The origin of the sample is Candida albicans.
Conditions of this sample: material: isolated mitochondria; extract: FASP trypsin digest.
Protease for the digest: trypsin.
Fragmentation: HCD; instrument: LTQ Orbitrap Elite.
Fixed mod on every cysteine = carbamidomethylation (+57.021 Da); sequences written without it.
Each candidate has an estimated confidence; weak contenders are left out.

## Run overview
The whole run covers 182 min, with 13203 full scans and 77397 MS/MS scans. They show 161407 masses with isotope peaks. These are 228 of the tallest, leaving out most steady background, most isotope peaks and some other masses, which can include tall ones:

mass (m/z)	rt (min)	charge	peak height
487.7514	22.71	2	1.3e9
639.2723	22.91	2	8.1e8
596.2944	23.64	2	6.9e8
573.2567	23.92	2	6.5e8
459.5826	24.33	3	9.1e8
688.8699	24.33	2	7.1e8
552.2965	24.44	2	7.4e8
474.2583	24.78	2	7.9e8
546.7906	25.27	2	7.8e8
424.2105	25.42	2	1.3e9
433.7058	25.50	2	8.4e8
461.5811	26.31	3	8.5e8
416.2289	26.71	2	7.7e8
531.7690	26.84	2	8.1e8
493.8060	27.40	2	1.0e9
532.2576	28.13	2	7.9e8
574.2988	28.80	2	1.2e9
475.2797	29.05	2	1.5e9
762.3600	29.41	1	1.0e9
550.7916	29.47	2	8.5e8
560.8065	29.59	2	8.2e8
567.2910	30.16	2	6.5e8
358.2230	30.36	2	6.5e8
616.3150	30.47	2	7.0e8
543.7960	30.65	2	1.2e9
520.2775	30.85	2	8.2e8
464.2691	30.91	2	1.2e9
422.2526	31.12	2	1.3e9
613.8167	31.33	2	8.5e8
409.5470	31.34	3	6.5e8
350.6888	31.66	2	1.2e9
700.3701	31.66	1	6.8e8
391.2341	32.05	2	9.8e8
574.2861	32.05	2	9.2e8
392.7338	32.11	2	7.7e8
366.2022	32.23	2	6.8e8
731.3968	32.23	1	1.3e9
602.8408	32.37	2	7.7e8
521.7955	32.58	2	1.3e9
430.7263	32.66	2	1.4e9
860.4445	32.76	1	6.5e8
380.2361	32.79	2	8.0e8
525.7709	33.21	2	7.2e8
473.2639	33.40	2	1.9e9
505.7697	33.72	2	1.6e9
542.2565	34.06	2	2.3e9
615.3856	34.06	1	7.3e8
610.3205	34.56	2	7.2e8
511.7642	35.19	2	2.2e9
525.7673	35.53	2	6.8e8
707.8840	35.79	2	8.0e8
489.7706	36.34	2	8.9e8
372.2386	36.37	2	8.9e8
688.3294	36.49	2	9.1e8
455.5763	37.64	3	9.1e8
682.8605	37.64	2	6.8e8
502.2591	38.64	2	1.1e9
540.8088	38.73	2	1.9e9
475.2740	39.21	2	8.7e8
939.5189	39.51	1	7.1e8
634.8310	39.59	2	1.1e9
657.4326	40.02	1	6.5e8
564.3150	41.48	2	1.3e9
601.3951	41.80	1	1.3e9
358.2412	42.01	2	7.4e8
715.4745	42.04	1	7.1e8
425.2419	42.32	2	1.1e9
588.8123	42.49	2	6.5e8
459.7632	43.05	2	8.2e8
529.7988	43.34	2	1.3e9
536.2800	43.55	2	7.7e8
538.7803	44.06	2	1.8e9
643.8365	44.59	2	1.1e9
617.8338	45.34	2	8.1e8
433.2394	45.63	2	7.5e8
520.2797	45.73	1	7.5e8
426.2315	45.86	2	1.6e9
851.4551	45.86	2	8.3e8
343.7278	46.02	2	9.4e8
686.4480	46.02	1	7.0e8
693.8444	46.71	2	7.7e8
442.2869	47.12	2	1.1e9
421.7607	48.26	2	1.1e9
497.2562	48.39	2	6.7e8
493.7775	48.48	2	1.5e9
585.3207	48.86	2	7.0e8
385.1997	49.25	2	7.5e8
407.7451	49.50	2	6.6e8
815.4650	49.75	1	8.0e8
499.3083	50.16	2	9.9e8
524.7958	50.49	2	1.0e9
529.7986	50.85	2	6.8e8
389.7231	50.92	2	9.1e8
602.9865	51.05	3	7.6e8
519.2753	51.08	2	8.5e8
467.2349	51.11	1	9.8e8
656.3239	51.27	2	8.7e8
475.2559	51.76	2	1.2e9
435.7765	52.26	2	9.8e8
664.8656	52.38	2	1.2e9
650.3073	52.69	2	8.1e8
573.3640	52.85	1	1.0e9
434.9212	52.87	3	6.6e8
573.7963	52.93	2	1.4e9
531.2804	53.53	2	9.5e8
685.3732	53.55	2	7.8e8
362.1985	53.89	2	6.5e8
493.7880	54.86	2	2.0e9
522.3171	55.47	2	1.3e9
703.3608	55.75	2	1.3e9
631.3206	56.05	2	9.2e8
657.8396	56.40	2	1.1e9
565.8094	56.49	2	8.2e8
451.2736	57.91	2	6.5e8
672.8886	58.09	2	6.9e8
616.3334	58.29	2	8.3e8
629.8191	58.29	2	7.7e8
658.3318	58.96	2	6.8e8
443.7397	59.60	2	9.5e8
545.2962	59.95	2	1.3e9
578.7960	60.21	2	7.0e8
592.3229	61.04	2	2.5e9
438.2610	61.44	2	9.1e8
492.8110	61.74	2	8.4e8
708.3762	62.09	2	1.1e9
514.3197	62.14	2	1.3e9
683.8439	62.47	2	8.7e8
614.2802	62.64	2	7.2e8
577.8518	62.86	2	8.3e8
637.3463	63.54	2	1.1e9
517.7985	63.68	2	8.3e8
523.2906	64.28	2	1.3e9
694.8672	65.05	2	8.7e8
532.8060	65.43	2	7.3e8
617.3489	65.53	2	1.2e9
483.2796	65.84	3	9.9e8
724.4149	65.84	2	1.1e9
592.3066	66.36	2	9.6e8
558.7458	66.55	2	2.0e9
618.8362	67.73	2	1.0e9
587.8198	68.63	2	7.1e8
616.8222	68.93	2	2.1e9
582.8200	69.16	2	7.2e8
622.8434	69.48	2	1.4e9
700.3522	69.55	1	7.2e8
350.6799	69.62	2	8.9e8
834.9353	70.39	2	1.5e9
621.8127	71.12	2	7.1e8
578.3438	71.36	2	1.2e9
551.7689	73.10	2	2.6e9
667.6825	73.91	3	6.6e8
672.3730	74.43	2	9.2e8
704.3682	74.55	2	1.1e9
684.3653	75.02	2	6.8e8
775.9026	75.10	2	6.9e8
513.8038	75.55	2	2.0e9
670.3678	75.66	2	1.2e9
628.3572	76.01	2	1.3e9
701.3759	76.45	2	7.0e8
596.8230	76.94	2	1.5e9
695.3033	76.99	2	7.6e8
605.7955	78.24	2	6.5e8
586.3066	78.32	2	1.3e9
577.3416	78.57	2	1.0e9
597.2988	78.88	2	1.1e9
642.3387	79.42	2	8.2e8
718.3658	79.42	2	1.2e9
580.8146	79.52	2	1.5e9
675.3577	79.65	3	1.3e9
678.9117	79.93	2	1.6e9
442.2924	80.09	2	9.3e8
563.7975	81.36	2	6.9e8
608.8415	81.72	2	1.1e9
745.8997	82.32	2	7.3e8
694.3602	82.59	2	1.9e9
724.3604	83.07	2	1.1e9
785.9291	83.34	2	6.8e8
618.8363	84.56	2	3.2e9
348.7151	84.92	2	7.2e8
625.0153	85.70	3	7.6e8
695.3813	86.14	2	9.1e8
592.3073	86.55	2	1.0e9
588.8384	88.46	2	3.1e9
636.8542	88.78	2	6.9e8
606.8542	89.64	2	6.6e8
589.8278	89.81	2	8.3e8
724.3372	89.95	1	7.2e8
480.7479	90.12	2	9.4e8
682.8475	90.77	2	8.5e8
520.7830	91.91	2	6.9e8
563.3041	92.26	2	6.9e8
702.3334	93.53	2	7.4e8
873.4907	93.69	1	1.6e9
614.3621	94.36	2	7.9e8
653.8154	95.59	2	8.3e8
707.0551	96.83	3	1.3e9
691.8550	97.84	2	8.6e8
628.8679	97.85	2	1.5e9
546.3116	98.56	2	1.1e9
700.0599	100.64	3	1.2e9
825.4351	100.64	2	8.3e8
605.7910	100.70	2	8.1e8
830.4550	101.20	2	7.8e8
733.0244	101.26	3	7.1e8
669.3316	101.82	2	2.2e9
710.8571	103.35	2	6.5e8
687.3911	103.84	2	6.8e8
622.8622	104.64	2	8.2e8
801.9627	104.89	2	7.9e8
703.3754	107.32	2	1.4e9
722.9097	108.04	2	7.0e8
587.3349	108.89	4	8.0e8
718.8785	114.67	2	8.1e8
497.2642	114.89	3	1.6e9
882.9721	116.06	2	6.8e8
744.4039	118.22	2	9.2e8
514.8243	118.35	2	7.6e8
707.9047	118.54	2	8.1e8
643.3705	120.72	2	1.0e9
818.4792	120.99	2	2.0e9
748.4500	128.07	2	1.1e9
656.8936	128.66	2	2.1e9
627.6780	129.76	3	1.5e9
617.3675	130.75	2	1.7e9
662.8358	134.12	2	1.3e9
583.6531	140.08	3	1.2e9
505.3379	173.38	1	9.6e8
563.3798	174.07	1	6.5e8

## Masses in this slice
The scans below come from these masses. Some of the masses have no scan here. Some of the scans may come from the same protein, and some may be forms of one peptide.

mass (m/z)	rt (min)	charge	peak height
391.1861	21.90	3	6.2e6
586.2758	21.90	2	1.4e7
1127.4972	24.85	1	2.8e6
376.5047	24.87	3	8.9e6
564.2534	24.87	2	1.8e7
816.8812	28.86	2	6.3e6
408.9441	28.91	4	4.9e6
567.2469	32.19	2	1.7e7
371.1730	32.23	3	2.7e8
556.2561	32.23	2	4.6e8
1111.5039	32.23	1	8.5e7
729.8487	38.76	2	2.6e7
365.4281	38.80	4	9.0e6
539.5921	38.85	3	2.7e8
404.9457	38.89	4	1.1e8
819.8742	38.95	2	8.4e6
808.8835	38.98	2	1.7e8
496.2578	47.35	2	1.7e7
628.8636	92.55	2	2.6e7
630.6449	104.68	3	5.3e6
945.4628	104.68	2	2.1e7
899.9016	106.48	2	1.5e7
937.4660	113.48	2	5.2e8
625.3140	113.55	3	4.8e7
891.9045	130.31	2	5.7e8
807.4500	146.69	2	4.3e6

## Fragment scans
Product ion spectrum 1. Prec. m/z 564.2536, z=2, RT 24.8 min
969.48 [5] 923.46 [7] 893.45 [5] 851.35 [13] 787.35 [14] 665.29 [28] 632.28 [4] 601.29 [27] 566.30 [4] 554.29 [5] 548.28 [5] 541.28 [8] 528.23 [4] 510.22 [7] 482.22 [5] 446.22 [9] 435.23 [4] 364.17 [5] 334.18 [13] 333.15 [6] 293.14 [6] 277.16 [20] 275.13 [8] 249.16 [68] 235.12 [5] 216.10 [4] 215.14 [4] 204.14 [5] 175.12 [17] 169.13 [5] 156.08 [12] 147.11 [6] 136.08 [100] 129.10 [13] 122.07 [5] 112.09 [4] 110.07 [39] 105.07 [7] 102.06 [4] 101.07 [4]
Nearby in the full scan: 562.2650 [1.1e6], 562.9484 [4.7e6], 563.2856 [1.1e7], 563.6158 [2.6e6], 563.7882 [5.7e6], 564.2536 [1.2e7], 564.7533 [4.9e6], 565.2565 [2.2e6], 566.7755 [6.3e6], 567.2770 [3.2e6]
Fragment matches: y1 156.08, y2 293.14, y3 364.17, y6 665.29, y6++ 333.15, y8 851.35, b2 277.16, b3 334.18, y2-H2O 275.13, y6-CH4SO 601.29, y8-CH4SO 787.35, a2 249.16, internal-PGM(+15.99)AH 510.22, E immonium 102.06, H immonium 110.07, Y immonium 136.08
Call: YLGEPGM(+15.99)AHH
Posterior probability: 90%
Lower-ranked matches: YLGEP(+15.99)GMAHH, 5%
The doubt is over which residue is modified.

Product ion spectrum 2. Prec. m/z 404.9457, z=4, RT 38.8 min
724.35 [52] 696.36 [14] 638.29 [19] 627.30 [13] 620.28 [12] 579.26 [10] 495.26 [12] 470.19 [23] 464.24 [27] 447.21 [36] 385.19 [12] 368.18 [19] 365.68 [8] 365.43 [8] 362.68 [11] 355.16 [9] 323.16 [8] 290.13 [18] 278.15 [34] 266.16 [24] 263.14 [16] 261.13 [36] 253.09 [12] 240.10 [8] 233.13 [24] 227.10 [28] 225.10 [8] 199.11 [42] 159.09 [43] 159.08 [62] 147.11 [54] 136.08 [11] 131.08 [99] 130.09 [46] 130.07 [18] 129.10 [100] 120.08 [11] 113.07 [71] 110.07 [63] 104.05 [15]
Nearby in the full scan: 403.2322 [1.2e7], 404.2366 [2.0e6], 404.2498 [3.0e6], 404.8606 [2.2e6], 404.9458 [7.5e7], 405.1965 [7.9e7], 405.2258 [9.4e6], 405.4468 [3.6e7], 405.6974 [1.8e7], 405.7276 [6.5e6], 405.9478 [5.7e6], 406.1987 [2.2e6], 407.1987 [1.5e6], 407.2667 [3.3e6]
Fragment matches: y1 147.11, y2 278.15, y4 627.30, y5 724.35, y5++ 362.68, y7++ 495.26, y11++++ 365.43, b2 159.08, y1-H2O 129.10, y1-NH3 130.09, y2-NH3 261.13, a2 131.08, internal-TP 199.11, internal-DH-CO 225.10, internal-PE 227.10, internal-DH 253.09, internal-HK 266.16, internal-PEQ 355.16, internal-PYW 447.21, internal-PEQD 470.19, M immonium 104.05, H immonium 110.07, Y immonium 136.08, W immonium 159.09, y11++++ isotope 365.68
Call: GTPEQDHKPYWMK
Posterior probability: 99%

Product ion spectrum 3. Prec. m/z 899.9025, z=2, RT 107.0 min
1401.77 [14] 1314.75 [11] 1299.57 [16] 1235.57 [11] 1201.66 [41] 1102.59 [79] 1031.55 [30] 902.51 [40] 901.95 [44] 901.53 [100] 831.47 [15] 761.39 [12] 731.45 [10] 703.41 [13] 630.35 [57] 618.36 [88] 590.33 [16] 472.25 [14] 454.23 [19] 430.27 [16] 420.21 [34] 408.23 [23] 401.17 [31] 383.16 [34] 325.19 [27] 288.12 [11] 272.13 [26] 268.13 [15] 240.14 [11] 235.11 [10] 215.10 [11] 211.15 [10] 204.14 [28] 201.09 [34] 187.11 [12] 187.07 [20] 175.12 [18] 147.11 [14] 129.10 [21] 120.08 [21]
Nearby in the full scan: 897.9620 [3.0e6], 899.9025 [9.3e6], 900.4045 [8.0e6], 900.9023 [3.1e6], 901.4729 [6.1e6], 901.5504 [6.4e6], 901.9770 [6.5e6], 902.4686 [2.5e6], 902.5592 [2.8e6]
Fragment matches: y1 147.11, y2 204.14, y4 420.21, y6 630.35, y7 761.39, y11 1299.57, b2 187.07, b4 401.17, y1-H2O 129.10, y2-NH3 187.11, y11-CH4SO 1235.57, b3-H2O 268.13, b4-H2O 383.16, internal-GVD 272.13, F immonium 120.08
Call: EGVDVFDM(+15.99)EMPISEGK
Posterior probability: 98%

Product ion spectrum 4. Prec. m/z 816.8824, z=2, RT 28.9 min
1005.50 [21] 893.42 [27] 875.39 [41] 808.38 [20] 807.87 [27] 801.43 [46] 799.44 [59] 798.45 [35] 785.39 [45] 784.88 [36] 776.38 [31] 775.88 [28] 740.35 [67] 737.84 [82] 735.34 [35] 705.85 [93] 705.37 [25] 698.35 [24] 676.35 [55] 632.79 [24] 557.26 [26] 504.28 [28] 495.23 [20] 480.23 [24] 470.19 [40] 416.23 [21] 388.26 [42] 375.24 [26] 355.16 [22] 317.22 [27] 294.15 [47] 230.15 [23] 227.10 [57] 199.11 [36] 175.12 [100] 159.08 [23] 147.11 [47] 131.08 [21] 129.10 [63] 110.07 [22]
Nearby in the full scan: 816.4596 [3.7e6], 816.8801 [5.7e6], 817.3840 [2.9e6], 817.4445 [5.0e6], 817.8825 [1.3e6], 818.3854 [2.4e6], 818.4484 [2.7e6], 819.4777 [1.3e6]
Relative to scan 2, the neutral mass is about 16.00 Da heavier. Recurring here: that scan's b2 and y1. Moved by the same mass: scan 2's y2 to 294.15, y5 to 740.35.
Fragment matches: y1 147.11, y2 294.15, y3 480.23, y5 740.35, y7 1005.50, y11++ 737.84, b2 159.08, b8 893.42, y1-H2O 129.10, y2-CH4SO 230.15, y3-CH4SO 416.23, y5-CH4SO 676.35, y11-CH4SO++ 705.85, b5-H2O 495.23, a2 131.08, parent-CH4SO++ 784.88, parent-H2O++ 807.87, parent-NH3++ 808.38, internal-PEQ 355.16, internal-PEQD 470.19, internal-PEQDHK 735.34, H immonium 110.07, parent-CH4SO++ isotope 785.39
Call: GTPEQDHKPYWM(+15.99)K
Posterior probability: 99%

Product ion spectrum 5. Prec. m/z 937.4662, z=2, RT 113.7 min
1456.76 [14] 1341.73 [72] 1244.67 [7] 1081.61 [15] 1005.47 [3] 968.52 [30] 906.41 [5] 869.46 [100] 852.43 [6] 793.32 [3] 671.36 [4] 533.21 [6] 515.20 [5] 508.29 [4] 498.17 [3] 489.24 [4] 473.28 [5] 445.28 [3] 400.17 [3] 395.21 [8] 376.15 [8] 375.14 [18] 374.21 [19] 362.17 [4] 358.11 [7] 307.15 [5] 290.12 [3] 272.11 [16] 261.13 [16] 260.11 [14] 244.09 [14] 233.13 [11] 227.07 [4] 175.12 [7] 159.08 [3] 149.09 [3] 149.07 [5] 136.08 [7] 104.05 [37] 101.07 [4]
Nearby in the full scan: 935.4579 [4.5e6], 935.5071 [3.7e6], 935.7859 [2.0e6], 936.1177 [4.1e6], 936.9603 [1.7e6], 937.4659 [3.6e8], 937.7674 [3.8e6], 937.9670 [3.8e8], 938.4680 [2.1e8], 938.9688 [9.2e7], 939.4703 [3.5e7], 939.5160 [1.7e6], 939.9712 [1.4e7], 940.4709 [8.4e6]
Fragment matches: y1 175.12, y3 395.21, y4 508.29, y5 671.36, y7 869.46, y8 968.52, y9 1081.61, y10 1244.67, y11 1341.73, y12 1456.76, b2 159.08, b3 290.12, b5 533.21, b7 793.32, b8 906.41, b9 1005.47, y7-NH3 852.43, b3-H2O 272.11, b4-H2O 400.17, b5-H2O 515.20, internal-PY-CO 233.13, internal-QD 244.09, internal-MQ 260.11, internal-PY 261.13, internal-PTY 362.17, internal-PYL 374.21, internal-MQD 375.14, internal-DPY 376.15, internal-PYLV 473.28, internal-DPYL 489.24, Q immonium 101.07, M immonium 104.05, Y immonium 136.08
Call: GTMQDPYLVPTYIGYR
Posterior probability: 99%

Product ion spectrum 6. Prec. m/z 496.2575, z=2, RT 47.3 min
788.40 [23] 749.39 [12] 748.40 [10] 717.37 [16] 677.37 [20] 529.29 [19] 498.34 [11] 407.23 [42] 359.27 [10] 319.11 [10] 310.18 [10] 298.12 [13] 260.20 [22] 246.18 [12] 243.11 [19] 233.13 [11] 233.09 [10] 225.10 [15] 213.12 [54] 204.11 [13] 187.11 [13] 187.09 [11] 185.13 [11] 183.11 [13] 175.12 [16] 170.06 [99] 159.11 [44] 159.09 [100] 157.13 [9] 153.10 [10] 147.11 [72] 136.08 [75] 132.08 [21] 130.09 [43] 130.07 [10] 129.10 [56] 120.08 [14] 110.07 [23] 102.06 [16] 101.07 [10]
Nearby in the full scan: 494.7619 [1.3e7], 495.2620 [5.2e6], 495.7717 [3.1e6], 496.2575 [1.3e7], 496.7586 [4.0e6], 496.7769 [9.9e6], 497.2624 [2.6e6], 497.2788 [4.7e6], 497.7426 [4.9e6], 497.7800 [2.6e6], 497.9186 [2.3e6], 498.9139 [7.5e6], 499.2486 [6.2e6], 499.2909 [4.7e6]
Fragment matches: y1 147.11, y2 260.20, y3 359.27, y6 677.37, y1-H2O 129.10, y1-NH3 130.09, y7-NH3 788.40, b2-NH3 298.12, internal-CGT 319.11, Q immonium 101.07, W immonium 159.09
Call: WQCGTVLK
Posterior probability: 98%

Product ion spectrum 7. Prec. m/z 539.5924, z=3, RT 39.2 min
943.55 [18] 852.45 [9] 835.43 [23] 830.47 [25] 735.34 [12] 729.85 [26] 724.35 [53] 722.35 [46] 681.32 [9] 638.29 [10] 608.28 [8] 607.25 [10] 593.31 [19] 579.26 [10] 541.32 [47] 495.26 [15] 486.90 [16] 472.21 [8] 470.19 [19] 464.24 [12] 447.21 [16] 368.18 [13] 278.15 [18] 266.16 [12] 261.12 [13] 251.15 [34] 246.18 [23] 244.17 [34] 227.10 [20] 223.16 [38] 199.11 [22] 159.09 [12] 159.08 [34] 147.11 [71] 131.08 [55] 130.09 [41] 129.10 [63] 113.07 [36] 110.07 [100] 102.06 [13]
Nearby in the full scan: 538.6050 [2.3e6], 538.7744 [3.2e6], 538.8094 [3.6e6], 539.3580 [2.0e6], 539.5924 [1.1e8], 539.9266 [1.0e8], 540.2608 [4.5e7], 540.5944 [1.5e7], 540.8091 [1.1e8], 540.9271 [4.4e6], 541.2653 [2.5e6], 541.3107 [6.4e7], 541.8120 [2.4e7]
The same neutral mass as scan 2, at another charge and at about the same time. Recurring here: scan 2's b2, y1, y2, y5 and y7++.
Fragment matches: y1 147.11, y2 278.15, y3 464.24, y5 724.35, y6 852.45, y7++ 495.26, y10++ 681.32, y11++ 729.85, y11+++ 486.90, b2 159.08, y1-H2O 129.10, y1-NH3 130.09, y2-NH3 261.12, a2 131.08, internal-TP 199.11, internal-PE 227.10, internal-HK 266.16, internal-PYW 447.21, internal-PEQD 470.19, internal-PEQDH 607.25, internal-PEQDHK 735.34, E immonium 102.06, H immonium 110.07, W immonium 159.09
Call: GTPEQDHKPYWMK
Posterior probability: 99%

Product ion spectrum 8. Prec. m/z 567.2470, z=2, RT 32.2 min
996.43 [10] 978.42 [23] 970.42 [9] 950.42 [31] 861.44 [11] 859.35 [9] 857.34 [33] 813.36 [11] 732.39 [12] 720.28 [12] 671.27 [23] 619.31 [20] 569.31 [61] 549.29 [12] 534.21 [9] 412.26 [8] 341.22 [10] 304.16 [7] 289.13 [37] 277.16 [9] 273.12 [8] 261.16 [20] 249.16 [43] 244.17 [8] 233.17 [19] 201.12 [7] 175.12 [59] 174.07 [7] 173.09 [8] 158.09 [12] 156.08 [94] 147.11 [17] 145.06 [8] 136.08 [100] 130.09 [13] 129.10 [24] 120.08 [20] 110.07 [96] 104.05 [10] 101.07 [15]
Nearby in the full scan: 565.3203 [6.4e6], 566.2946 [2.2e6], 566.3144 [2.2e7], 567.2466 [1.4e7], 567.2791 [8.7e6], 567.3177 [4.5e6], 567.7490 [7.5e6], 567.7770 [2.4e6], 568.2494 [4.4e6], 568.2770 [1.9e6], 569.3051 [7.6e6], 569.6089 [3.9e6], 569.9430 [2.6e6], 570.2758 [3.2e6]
Fragment matches: none
Call: unassigned

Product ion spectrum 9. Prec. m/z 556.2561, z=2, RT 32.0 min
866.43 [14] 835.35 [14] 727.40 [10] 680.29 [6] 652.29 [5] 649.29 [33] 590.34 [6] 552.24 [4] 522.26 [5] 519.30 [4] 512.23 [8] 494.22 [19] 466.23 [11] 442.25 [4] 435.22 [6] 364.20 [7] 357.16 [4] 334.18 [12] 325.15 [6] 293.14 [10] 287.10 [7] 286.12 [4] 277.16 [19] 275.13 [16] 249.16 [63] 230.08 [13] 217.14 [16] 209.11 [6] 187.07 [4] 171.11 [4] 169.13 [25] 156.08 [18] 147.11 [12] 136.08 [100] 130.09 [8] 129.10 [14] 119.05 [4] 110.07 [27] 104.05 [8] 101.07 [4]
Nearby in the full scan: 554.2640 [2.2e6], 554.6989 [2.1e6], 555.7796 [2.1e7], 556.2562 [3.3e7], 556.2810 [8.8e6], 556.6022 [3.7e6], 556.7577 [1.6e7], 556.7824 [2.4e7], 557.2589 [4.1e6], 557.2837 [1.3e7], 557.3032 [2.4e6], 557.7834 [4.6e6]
Compared with scan 1, the neutral mass is about 16.00 Da lighter. Recurring here: that scan's b2, b3, y1 and y2. Shifted by that mass, divided by the ion's charge: that scan's y6 to 649.29, y6++ to 325.15, y8 to 835.35.
Fragment matches: y1 156.08, y2 293.14, y5 552.24, y6 649.29, y6++ 325.15, y8 835.35, b2 277.16, b3 334.18, y2-H2O 275.13, a2 249.16, internal-LG 171.11, internal-GE 187.07, internal-AH 209.11, internal-PGM 286.12, internal-PGMA 357.16, internal-PGMAH 494.22, M immonium 104.05, H immonium 110.07, Y immonium 136.08
Call: YLGEPGMAHH
Posterior probability: 99%

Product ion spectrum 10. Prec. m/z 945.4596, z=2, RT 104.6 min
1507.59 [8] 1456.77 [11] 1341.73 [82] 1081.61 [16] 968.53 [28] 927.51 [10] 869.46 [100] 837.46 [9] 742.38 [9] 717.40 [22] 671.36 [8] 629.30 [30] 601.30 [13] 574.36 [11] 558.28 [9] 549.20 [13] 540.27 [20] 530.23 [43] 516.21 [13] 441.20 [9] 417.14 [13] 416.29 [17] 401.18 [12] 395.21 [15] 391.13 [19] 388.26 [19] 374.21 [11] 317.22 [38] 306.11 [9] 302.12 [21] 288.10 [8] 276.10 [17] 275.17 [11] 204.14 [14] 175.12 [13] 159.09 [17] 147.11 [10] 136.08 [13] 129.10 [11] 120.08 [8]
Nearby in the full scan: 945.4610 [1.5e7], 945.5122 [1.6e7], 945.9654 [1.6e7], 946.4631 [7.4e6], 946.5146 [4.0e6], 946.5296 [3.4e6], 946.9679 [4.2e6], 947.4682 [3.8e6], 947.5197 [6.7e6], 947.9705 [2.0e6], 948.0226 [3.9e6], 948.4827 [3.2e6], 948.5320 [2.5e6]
Compared with scan 5, the neutral mass is about 15.99 Da heavier. The peaks in common include scan 5's y1, y3, y5, y7, y8, y9 and y11. Moved by the same mass: that scan's b3 to 306.11, b5 to 549.20.
Fragment matches: y1 175.12, y3 395.21, y5 671.36, y7 869.46, y8 968.53, y9 1081.61, y11 1341.73, b3 306.11, b5 549.20, b3-H2O 288.10, b4-NH3 417.14, internal-M(+15.99)Q 276.10, internal-PYL 374.21, internal-M(+15.99)QD 391.13, Y immonium 136.08
Call: GTM(+15.99)QDPYLVPTYIGYR
Posterior probability: 99%

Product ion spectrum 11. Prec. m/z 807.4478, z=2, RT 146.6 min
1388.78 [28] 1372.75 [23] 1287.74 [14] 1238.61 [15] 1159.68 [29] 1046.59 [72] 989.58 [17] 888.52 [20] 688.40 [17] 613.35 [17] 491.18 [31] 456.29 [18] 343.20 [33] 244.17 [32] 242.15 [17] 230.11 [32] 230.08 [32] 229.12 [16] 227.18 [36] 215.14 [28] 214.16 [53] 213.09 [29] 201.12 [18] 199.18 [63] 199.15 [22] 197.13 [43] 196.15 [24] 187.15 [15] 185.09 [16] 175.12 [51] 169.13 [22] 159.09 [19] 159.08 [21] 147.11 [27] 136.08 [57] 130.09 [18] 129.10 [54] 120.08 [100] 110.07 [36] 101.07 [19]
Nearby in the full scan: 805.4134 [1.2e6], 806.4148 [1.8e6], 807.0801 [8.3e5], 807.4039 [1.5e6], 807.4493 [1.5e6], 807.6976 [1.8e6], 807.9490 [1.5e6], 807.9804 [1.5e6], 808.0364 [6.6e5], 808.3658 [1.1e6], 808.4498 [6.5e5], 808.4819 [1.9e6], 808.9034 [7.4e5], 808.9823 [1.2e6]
Fragment matches: y1 147.11, y2 244.17, y12 1372.75, b2 242.15, y1-H2O 129.10, y1-NH3 130.09, a1 101.07, a2 214.16, Y immonium 136.08
Call: QLPDYDILIADLPK
Posterior probability: 35%
Lower-ranked matches: LIADGGIKNTEQINK, 25%
Different peptides fit this precursor.

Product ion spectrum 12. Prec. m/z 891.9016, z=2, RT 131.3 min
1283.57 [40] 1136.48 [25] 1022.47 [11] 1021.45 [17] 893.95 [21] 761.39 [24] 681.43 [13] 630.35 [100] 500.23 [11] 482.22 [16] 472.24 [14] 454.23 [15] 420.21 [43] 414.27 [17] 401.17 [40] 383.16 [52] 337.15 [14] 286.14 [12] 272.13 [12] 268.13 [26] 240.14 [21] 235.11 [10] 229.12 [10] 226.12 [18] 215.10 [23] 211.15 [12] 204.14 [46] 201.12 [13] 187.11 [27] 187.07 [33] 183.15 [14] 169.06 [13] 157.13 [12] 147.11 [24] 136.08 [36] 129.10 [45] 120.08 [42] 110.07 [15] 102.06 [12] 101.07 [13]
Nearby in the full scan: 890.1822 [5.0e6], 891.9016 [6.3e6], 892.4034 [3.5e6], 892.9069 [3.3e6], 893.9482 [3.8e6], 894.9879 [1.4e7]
Relative to scan 3, this peptide measures about 16.00 Da lighter. Recurring here: scan 3's b2, b4, y1, y2, y4, y6 and y7. Moved by the same mass: scan 3's y11 to 1283.57.
Fragment matches: y1 147.11, y2 204.14, y4 420.21, y6 630.35, y7 761.39, y11 1283.57, b2 187.07, b3 286.14, b4 401.17, b5 500.23, y1-H2O 129.10, y2-NH3 187.11, b2-H2O 169.06, b3-H2O 268.13, b4-H2O 383.16, b5-H2O 482.22, a1 102.06, a5 472.24, internal-PI-CO 183.15, internal-IS 201.12, internal-PI 211.15, internal-VD 215.10, internal-GVD 272.13, F immonium 120.08
Call: EGVDVFDMEMPISEGK
Posterior probability: 99%

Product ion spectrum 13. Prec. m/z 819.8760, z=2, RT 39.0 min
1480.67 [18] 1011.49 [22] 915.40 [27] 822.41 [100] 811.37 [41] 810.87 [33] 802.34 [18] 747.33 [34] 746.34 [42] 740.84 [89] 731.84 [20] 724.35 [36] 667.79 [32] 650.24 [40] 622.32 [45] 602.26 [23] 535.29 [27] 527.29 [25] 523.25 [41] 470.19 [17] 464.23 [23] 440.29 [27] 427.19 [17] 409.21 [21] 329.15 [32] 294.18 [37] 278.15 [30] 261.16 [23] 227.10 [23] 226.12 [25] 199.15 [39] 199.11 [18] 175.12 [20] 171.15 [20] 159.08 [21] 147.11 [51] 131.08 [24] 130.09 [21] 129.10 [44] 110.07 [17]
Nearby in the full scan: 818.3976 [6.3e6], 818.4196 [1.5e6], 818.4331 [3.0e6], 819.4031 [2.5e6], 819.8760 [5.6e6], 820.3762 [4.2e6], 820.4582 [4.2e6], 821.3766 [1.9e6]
Against scan 7, the neutral mass is about 21.98 Da heavier. Recurring here: that scan's b2, y1, y2, y3 and y5. Shifted by that mass, divided by the ion's charge: scan 7's y11++ to 740.84.
Fragment matches: y1 147.11, y2 278.15, y3 464.23, y5 724.35, y11 1480.67, y11++ 740.84, b2 159.08, b6 650.24, b8 915.40, y1-H2O 129.10, y1-NH3 130.09, y11-H2O++ 731.84, a2 131.08, parent-H2O++ 810.87, H immonium 110.07, parent-H2O++ isotope 811.37
Call: GTPEQDHKPYWMK with a sodium ion in place of a proton (+21.982 Da) (unlocalised)
Posterior probability: 90%

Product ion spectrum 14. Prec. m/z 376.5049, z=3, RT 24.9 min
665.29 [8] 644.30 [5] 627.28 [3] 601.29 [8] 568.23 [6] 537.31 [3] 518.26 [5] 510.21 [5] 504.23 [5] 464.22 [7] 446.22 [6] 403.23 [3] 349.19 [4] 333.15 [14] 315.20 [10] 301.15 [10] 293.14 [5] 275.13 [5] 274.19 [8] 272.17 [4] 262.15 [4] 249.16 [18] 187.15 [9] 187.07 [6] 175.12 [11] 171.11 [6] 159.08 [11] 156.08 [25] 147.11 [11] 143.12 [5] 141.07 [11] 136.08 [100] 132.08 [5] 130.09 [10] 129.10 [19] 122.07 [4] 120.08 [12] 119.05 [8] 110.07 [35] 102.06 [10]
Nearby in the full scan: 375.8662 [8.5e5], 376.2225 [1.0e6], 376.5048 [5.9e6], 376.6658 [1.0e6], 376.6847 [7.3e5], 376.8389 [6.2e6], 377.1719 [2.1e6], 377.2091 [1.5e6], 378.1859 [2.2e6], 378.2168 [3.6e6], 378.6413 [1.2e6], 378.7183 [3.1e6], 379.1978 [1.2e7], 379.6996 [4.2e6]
Same neutral mass as scan 1, at another charge and at about the same time. Recurring here: that scan's y1, y2, y6 and y6++.
Fragment matches: y1 156.08, y2 293.14, y5 568.23, y6 665.29, y6++ 333.15, y2-H2O 275.13, y5-CH4SO 504.23, y6-CH4SO 601.29, y6-CH4SO++ 301.15, a2 249.16, internal-LG-CO 143.12, internal-GE-CO 159.08, internal-LG 171.11, internal-GE 187.07, internal-PGM(+15.99)AH 510.21, E immonium 102.06, H immonium 110.07, Y immonium 136.08
Call: YLGEPGM(+15.99)AHH
Posterior probability: 90%

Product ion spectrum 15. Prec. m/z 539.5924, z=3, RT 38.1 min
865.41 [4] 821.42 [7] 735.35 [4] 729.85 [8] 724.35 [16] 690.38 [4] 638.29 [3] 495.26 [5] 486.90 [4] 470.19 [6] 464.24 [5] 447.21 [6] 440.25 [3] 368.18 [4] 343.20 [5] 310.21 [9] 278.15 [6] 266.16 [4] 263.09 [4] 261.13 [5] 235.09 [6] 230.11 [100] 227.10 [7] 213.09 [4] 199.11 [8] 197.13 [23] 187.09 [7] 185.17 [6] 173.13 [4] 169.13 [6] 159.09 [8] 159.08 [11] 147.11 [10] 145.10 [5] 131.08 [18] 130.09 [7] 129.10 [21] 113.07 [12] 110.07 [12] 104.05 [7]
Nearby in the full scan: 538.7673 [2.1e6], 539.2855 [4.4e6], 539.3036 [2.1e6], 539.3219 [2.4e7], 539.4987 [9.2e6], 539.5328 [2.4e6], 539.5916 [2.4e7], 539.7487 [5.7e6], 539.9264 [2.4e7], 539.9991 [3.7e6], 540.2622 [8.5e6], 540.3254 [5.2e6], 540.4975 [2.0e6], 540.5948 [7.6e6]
The same precursor as scan 7. The peaks in common include scan 7's b2, y1, y2, y3, y5, y7++, y11++ and y11+++.
Fragment matches: y1 147.11, y2 278.15, y3 464.24, y5 724.35, y7++ 495.26, y11++ 729.85, y11+++ 486.90, b2 159.08, y1-H2O 129.10, y1-NH3 130.09, y2-NH3 261.13, a2 131.08, internal-PYW 447.21, internal-PEQD 470.19, internal-PEQDHK 735.35, M immonium 104.05, H immonium 110.07, W immonium 159.09
Call: GTPEQDHKPYWMK
Posterior probability: 99%

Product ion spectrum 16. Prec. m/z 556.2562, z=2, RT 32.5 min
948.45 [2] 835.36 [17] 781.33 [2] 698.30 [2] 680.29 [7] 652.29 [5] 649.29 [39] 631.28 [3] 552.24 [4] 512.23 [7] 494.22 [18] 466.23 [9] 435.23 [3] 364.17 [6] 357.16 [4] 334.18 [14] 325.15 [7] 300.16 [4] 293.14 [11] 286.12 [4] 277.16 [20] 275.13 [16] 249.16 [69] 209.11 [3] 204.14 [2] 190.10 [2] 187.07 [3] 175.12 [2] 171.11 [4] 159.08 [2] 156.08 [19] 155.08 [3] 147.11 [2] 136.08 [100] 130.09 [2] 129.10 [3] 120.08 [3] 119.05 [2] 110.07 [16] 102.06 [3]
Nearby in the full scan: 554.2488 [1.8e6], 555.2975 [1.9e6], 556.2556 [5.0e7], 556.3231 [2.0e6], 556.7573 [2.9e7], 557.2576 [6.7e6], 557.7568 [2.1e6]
Same precursor as scan 9. The peaks in common include that scan's b2, b3, y1, y2, y5, y6, y6++ and y8.
Fragment matches: y1 156.08, y2 293.14, y3 364.17, y5 552.24, y6 649.29, y6++ 325.15, y8 835.36, y9 948.45, b2 277.16, b3 334.18, y2-H2O 275.13, a2 249.16, internal-PG 155.08, internal-GE-CO 159.08, internal-LG 171.11, internal-GE 187.07, internal-AH 209.11, internal-PGM 286.12, internal-LGE 300.16, internal-PGMA 357.16, internal-PGMAH 494.22, E immonium 102.06, H immonium 110.07, Y immonium 136.08
Call: YLGEPGMAHH
Posterior probability: 99%

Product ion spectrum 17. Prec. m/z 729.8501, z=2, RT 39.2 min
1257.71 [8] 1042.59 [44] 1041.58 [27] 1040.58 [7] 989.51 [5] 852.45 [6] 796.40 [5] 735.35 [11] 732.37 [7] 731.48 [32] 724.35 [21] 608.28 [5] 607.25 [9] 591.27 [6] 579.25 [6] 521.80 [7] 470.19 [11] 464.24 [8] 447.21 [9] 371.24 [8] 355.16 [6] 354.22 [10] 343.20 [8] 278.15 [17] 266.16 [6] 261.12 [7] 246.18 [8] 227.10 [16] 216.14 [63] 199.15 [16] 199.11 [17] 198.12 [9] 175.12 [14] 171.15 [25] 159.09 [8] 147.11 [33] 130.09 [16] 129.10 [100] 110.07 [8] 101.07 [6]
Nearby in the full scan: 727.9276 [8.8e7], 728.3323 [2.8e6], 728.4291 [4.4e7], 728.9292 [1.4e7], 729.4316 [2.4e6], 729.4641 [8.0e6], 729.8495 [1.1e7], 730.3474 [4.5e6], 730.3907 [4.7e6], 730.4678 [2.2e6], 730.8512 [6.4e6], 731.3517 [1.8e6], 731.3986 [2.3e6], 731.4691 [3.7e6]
Relative to scan 2, this peptide measures about 158.07 Da lighter. Recurring here: that scan's y1, y2 and y5.
Fragment matches: y1 147.11, y2 278.15, y3 464.24, y5 724.35, y6 852.45, y7 989.51, b2 227.10, b3 355.16, b4 470.19, b5 607.25, b6 735.35, b9++ 591.27, y1-H2O 129.10, y1-NH3 130.09, y2-NH3 261.12, y3-NH3 447.21, y9-NH3++ 608.28, a2 199.11, a5 579.25, Q immonium 101.07, H immonium 110.07, W immonium 159.09
Call: PEQDHKPYWMK
Posterior probability: 99%

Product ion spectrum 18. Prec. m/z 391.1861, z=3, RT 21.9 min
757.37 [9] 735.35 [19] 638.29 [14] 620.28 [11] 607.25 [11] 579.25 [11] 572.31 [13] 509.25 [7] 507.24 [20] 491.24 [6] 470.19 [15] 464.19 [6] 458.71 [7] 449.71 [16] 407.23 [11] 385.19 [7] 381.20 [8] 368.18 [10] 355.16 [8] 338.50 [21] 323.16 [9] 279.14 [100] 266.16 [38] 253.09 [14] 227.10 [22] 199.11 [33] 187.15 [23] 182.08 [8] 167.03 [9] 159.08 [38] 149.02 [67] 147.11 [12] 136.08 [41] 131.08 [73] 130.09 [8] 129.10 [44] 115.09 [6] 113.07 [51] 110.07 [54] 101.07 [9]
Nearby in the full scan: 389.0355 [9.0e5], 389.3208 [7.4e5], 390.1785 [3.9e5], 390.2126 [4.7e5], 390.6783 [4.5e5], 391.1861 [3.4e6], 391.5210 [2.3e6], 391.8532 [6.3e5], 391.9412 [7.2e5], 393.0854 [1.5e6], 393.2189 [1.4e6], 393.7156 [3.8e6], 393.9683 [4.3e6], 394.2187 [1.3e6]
Compared with scan 2, this peptide measures about 445.22 Da lighter. The peaks in common include that scan's b2. Shifted by that mass: scan 2's y4 to 182.08 (y1 here), y5 to 279.14 (y2 here).
Fragment matches: y1 182.08, y2 279.14, y3 407.23, y7++ 458.71, y8++ 507.24, y8+++ 338.50, b2 159.08, y7-H2O++ 449.71, a2 131.08, parent-H2O+++ 385.19, internal-TP 199.11, internal-PE 227.10, internal-DH 253.09, internal-HK 266.16, internal-PEQ 355.16, internal-PEQD 470.19, internal-QDHK 509.25, internal-PEQDH 607.25, internal-PEQDHK 735.35, Q immonium 101.07, H immonium 110.07, Y immonium 136.08
Call: GTPEQDHKPY
Posterior probability: 99%

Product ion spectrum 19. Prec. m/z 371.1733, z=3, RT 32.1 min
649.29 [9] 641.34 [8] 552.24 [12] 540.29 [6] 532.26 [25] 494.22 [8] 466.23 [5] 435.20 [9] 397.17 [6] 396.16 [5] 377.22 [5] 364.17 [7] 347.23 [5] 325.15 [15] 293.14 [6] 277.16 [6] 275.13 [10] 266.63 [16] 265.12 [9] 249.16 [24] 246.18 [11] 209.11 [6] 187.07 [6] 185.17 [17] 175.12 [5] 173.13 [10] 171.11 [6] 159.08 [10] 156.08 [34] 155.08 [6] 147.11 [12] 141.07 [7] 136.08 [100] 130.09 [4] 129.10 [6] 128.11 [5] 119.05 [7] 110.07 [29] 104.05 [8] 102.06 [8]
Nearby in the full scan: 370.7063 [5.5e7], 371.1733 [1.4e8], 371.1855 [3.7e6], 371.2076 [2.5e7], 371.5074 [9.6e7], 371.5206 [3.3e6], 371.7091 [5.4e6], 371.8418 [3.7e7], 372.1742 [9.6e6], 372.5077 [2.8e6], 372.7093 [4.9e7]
The same neutral mass as scan 16, in a different charge state and at about the same time. Recurring here: scan 16's b2, y1, y2, y3, y5, y6 and y6++.
Fragment matches: y1 156.08, y2 293.14, y3 364.17, y5 552.24, y6 649.29, y6++ 325.15, b2 277.16, y2-H2O 275.13, a2 249.16, internal-PG 155.08, internal-GE-CO 159.08, internal-LG 171.11, internal-GE 187.07, internal-AH 209.11, internal-GMAH 397.17, internal-PGMAH 494.22, E immonium 102.06, M immonium 104.05, H immonium 110.07, Y immonium 136.08
Call: YLGEPGMAHH
Posterior probability: 99%

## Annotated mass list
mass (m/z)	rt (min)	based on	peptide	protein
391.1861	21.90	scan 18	GTPEQDHKPY	COX4
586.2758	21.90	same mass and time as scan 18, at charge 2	GTPEQDHKPY	COX4
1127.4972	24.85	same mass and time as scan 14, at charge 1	YLGEPGM(+15.99)AHH	COX4
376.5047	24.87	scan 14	YLGEPGM(+15.99)AHH	COX4
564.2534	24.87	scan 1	YLGEPGM(+15.99)AHH (site uncertain)	COX4
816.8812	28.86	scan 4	GTPEQDHKPYWM(+15.99)K	COX4
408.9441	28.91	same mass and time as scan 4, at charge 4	GTPEQDHKPYWM(+15.99)K	COX4
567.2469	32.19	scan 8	unknown	-
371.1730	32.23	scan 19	YLGEPGMAHH	COX4
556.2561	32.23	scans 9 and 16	YLGEPGMAHH	COX4
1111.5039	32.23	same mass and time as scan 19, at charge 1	YLGEPGMAHH	COX4
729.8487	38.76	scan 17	PEQDHKPYWMK	COX4
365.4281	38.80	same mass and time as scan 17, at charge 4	PEQDHKPYWMK	COX4
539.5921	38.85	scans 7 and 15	GTPEQDHKPYWMK	COX4
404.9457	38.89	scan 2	GTPEQDHKPYWMK	COX4
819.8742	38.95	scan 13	GTPEQDHKPYWMK with a sodium ion in place of a proton (+21.982 Da); the site is not settled	COX4
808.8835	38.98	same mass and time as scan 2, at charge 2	GTPEQDHKPYWMK	COX4
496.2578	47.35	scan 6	WQCGTVLK	COX4
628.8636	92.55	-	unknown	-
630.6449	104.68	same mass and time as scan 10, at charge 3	GTM(+15.99)QDPYLVPTYIGYR	COX4
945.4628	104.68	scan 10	GTM(+15.99)QDPYLVPTYIGYR	COX4
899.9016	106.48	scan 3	EGVDVFDM(+15.99)EMPISEGK	COX4
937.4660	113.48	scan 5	GTMQDPYLVPTYIGYR	COX4
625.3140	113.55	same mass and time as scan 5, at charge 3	GTMQDPYLVPTYIGYR	COX4
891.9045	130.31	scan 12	EGVDVFDMEMPISEGK	COX4
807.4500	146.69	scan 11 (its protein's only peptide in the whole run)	QLPDYDILIADLPK (only a guess)	DPH2 (or a close relative), if the peptide is right (rests on one peptide)

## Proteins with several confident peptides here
- Scans 1, 2, 3, 4, 5, 6, 7, 9, 10, 12, 13, 14, 15, 16, 17, 18 and 19: 7 peptides of Cytochrome c oxidase subunit 4, mitochondrial (COX4, Q5ALV5). These scans cover residues 79-110, 116-128, 138-145 and 148-157 of its 157 residues.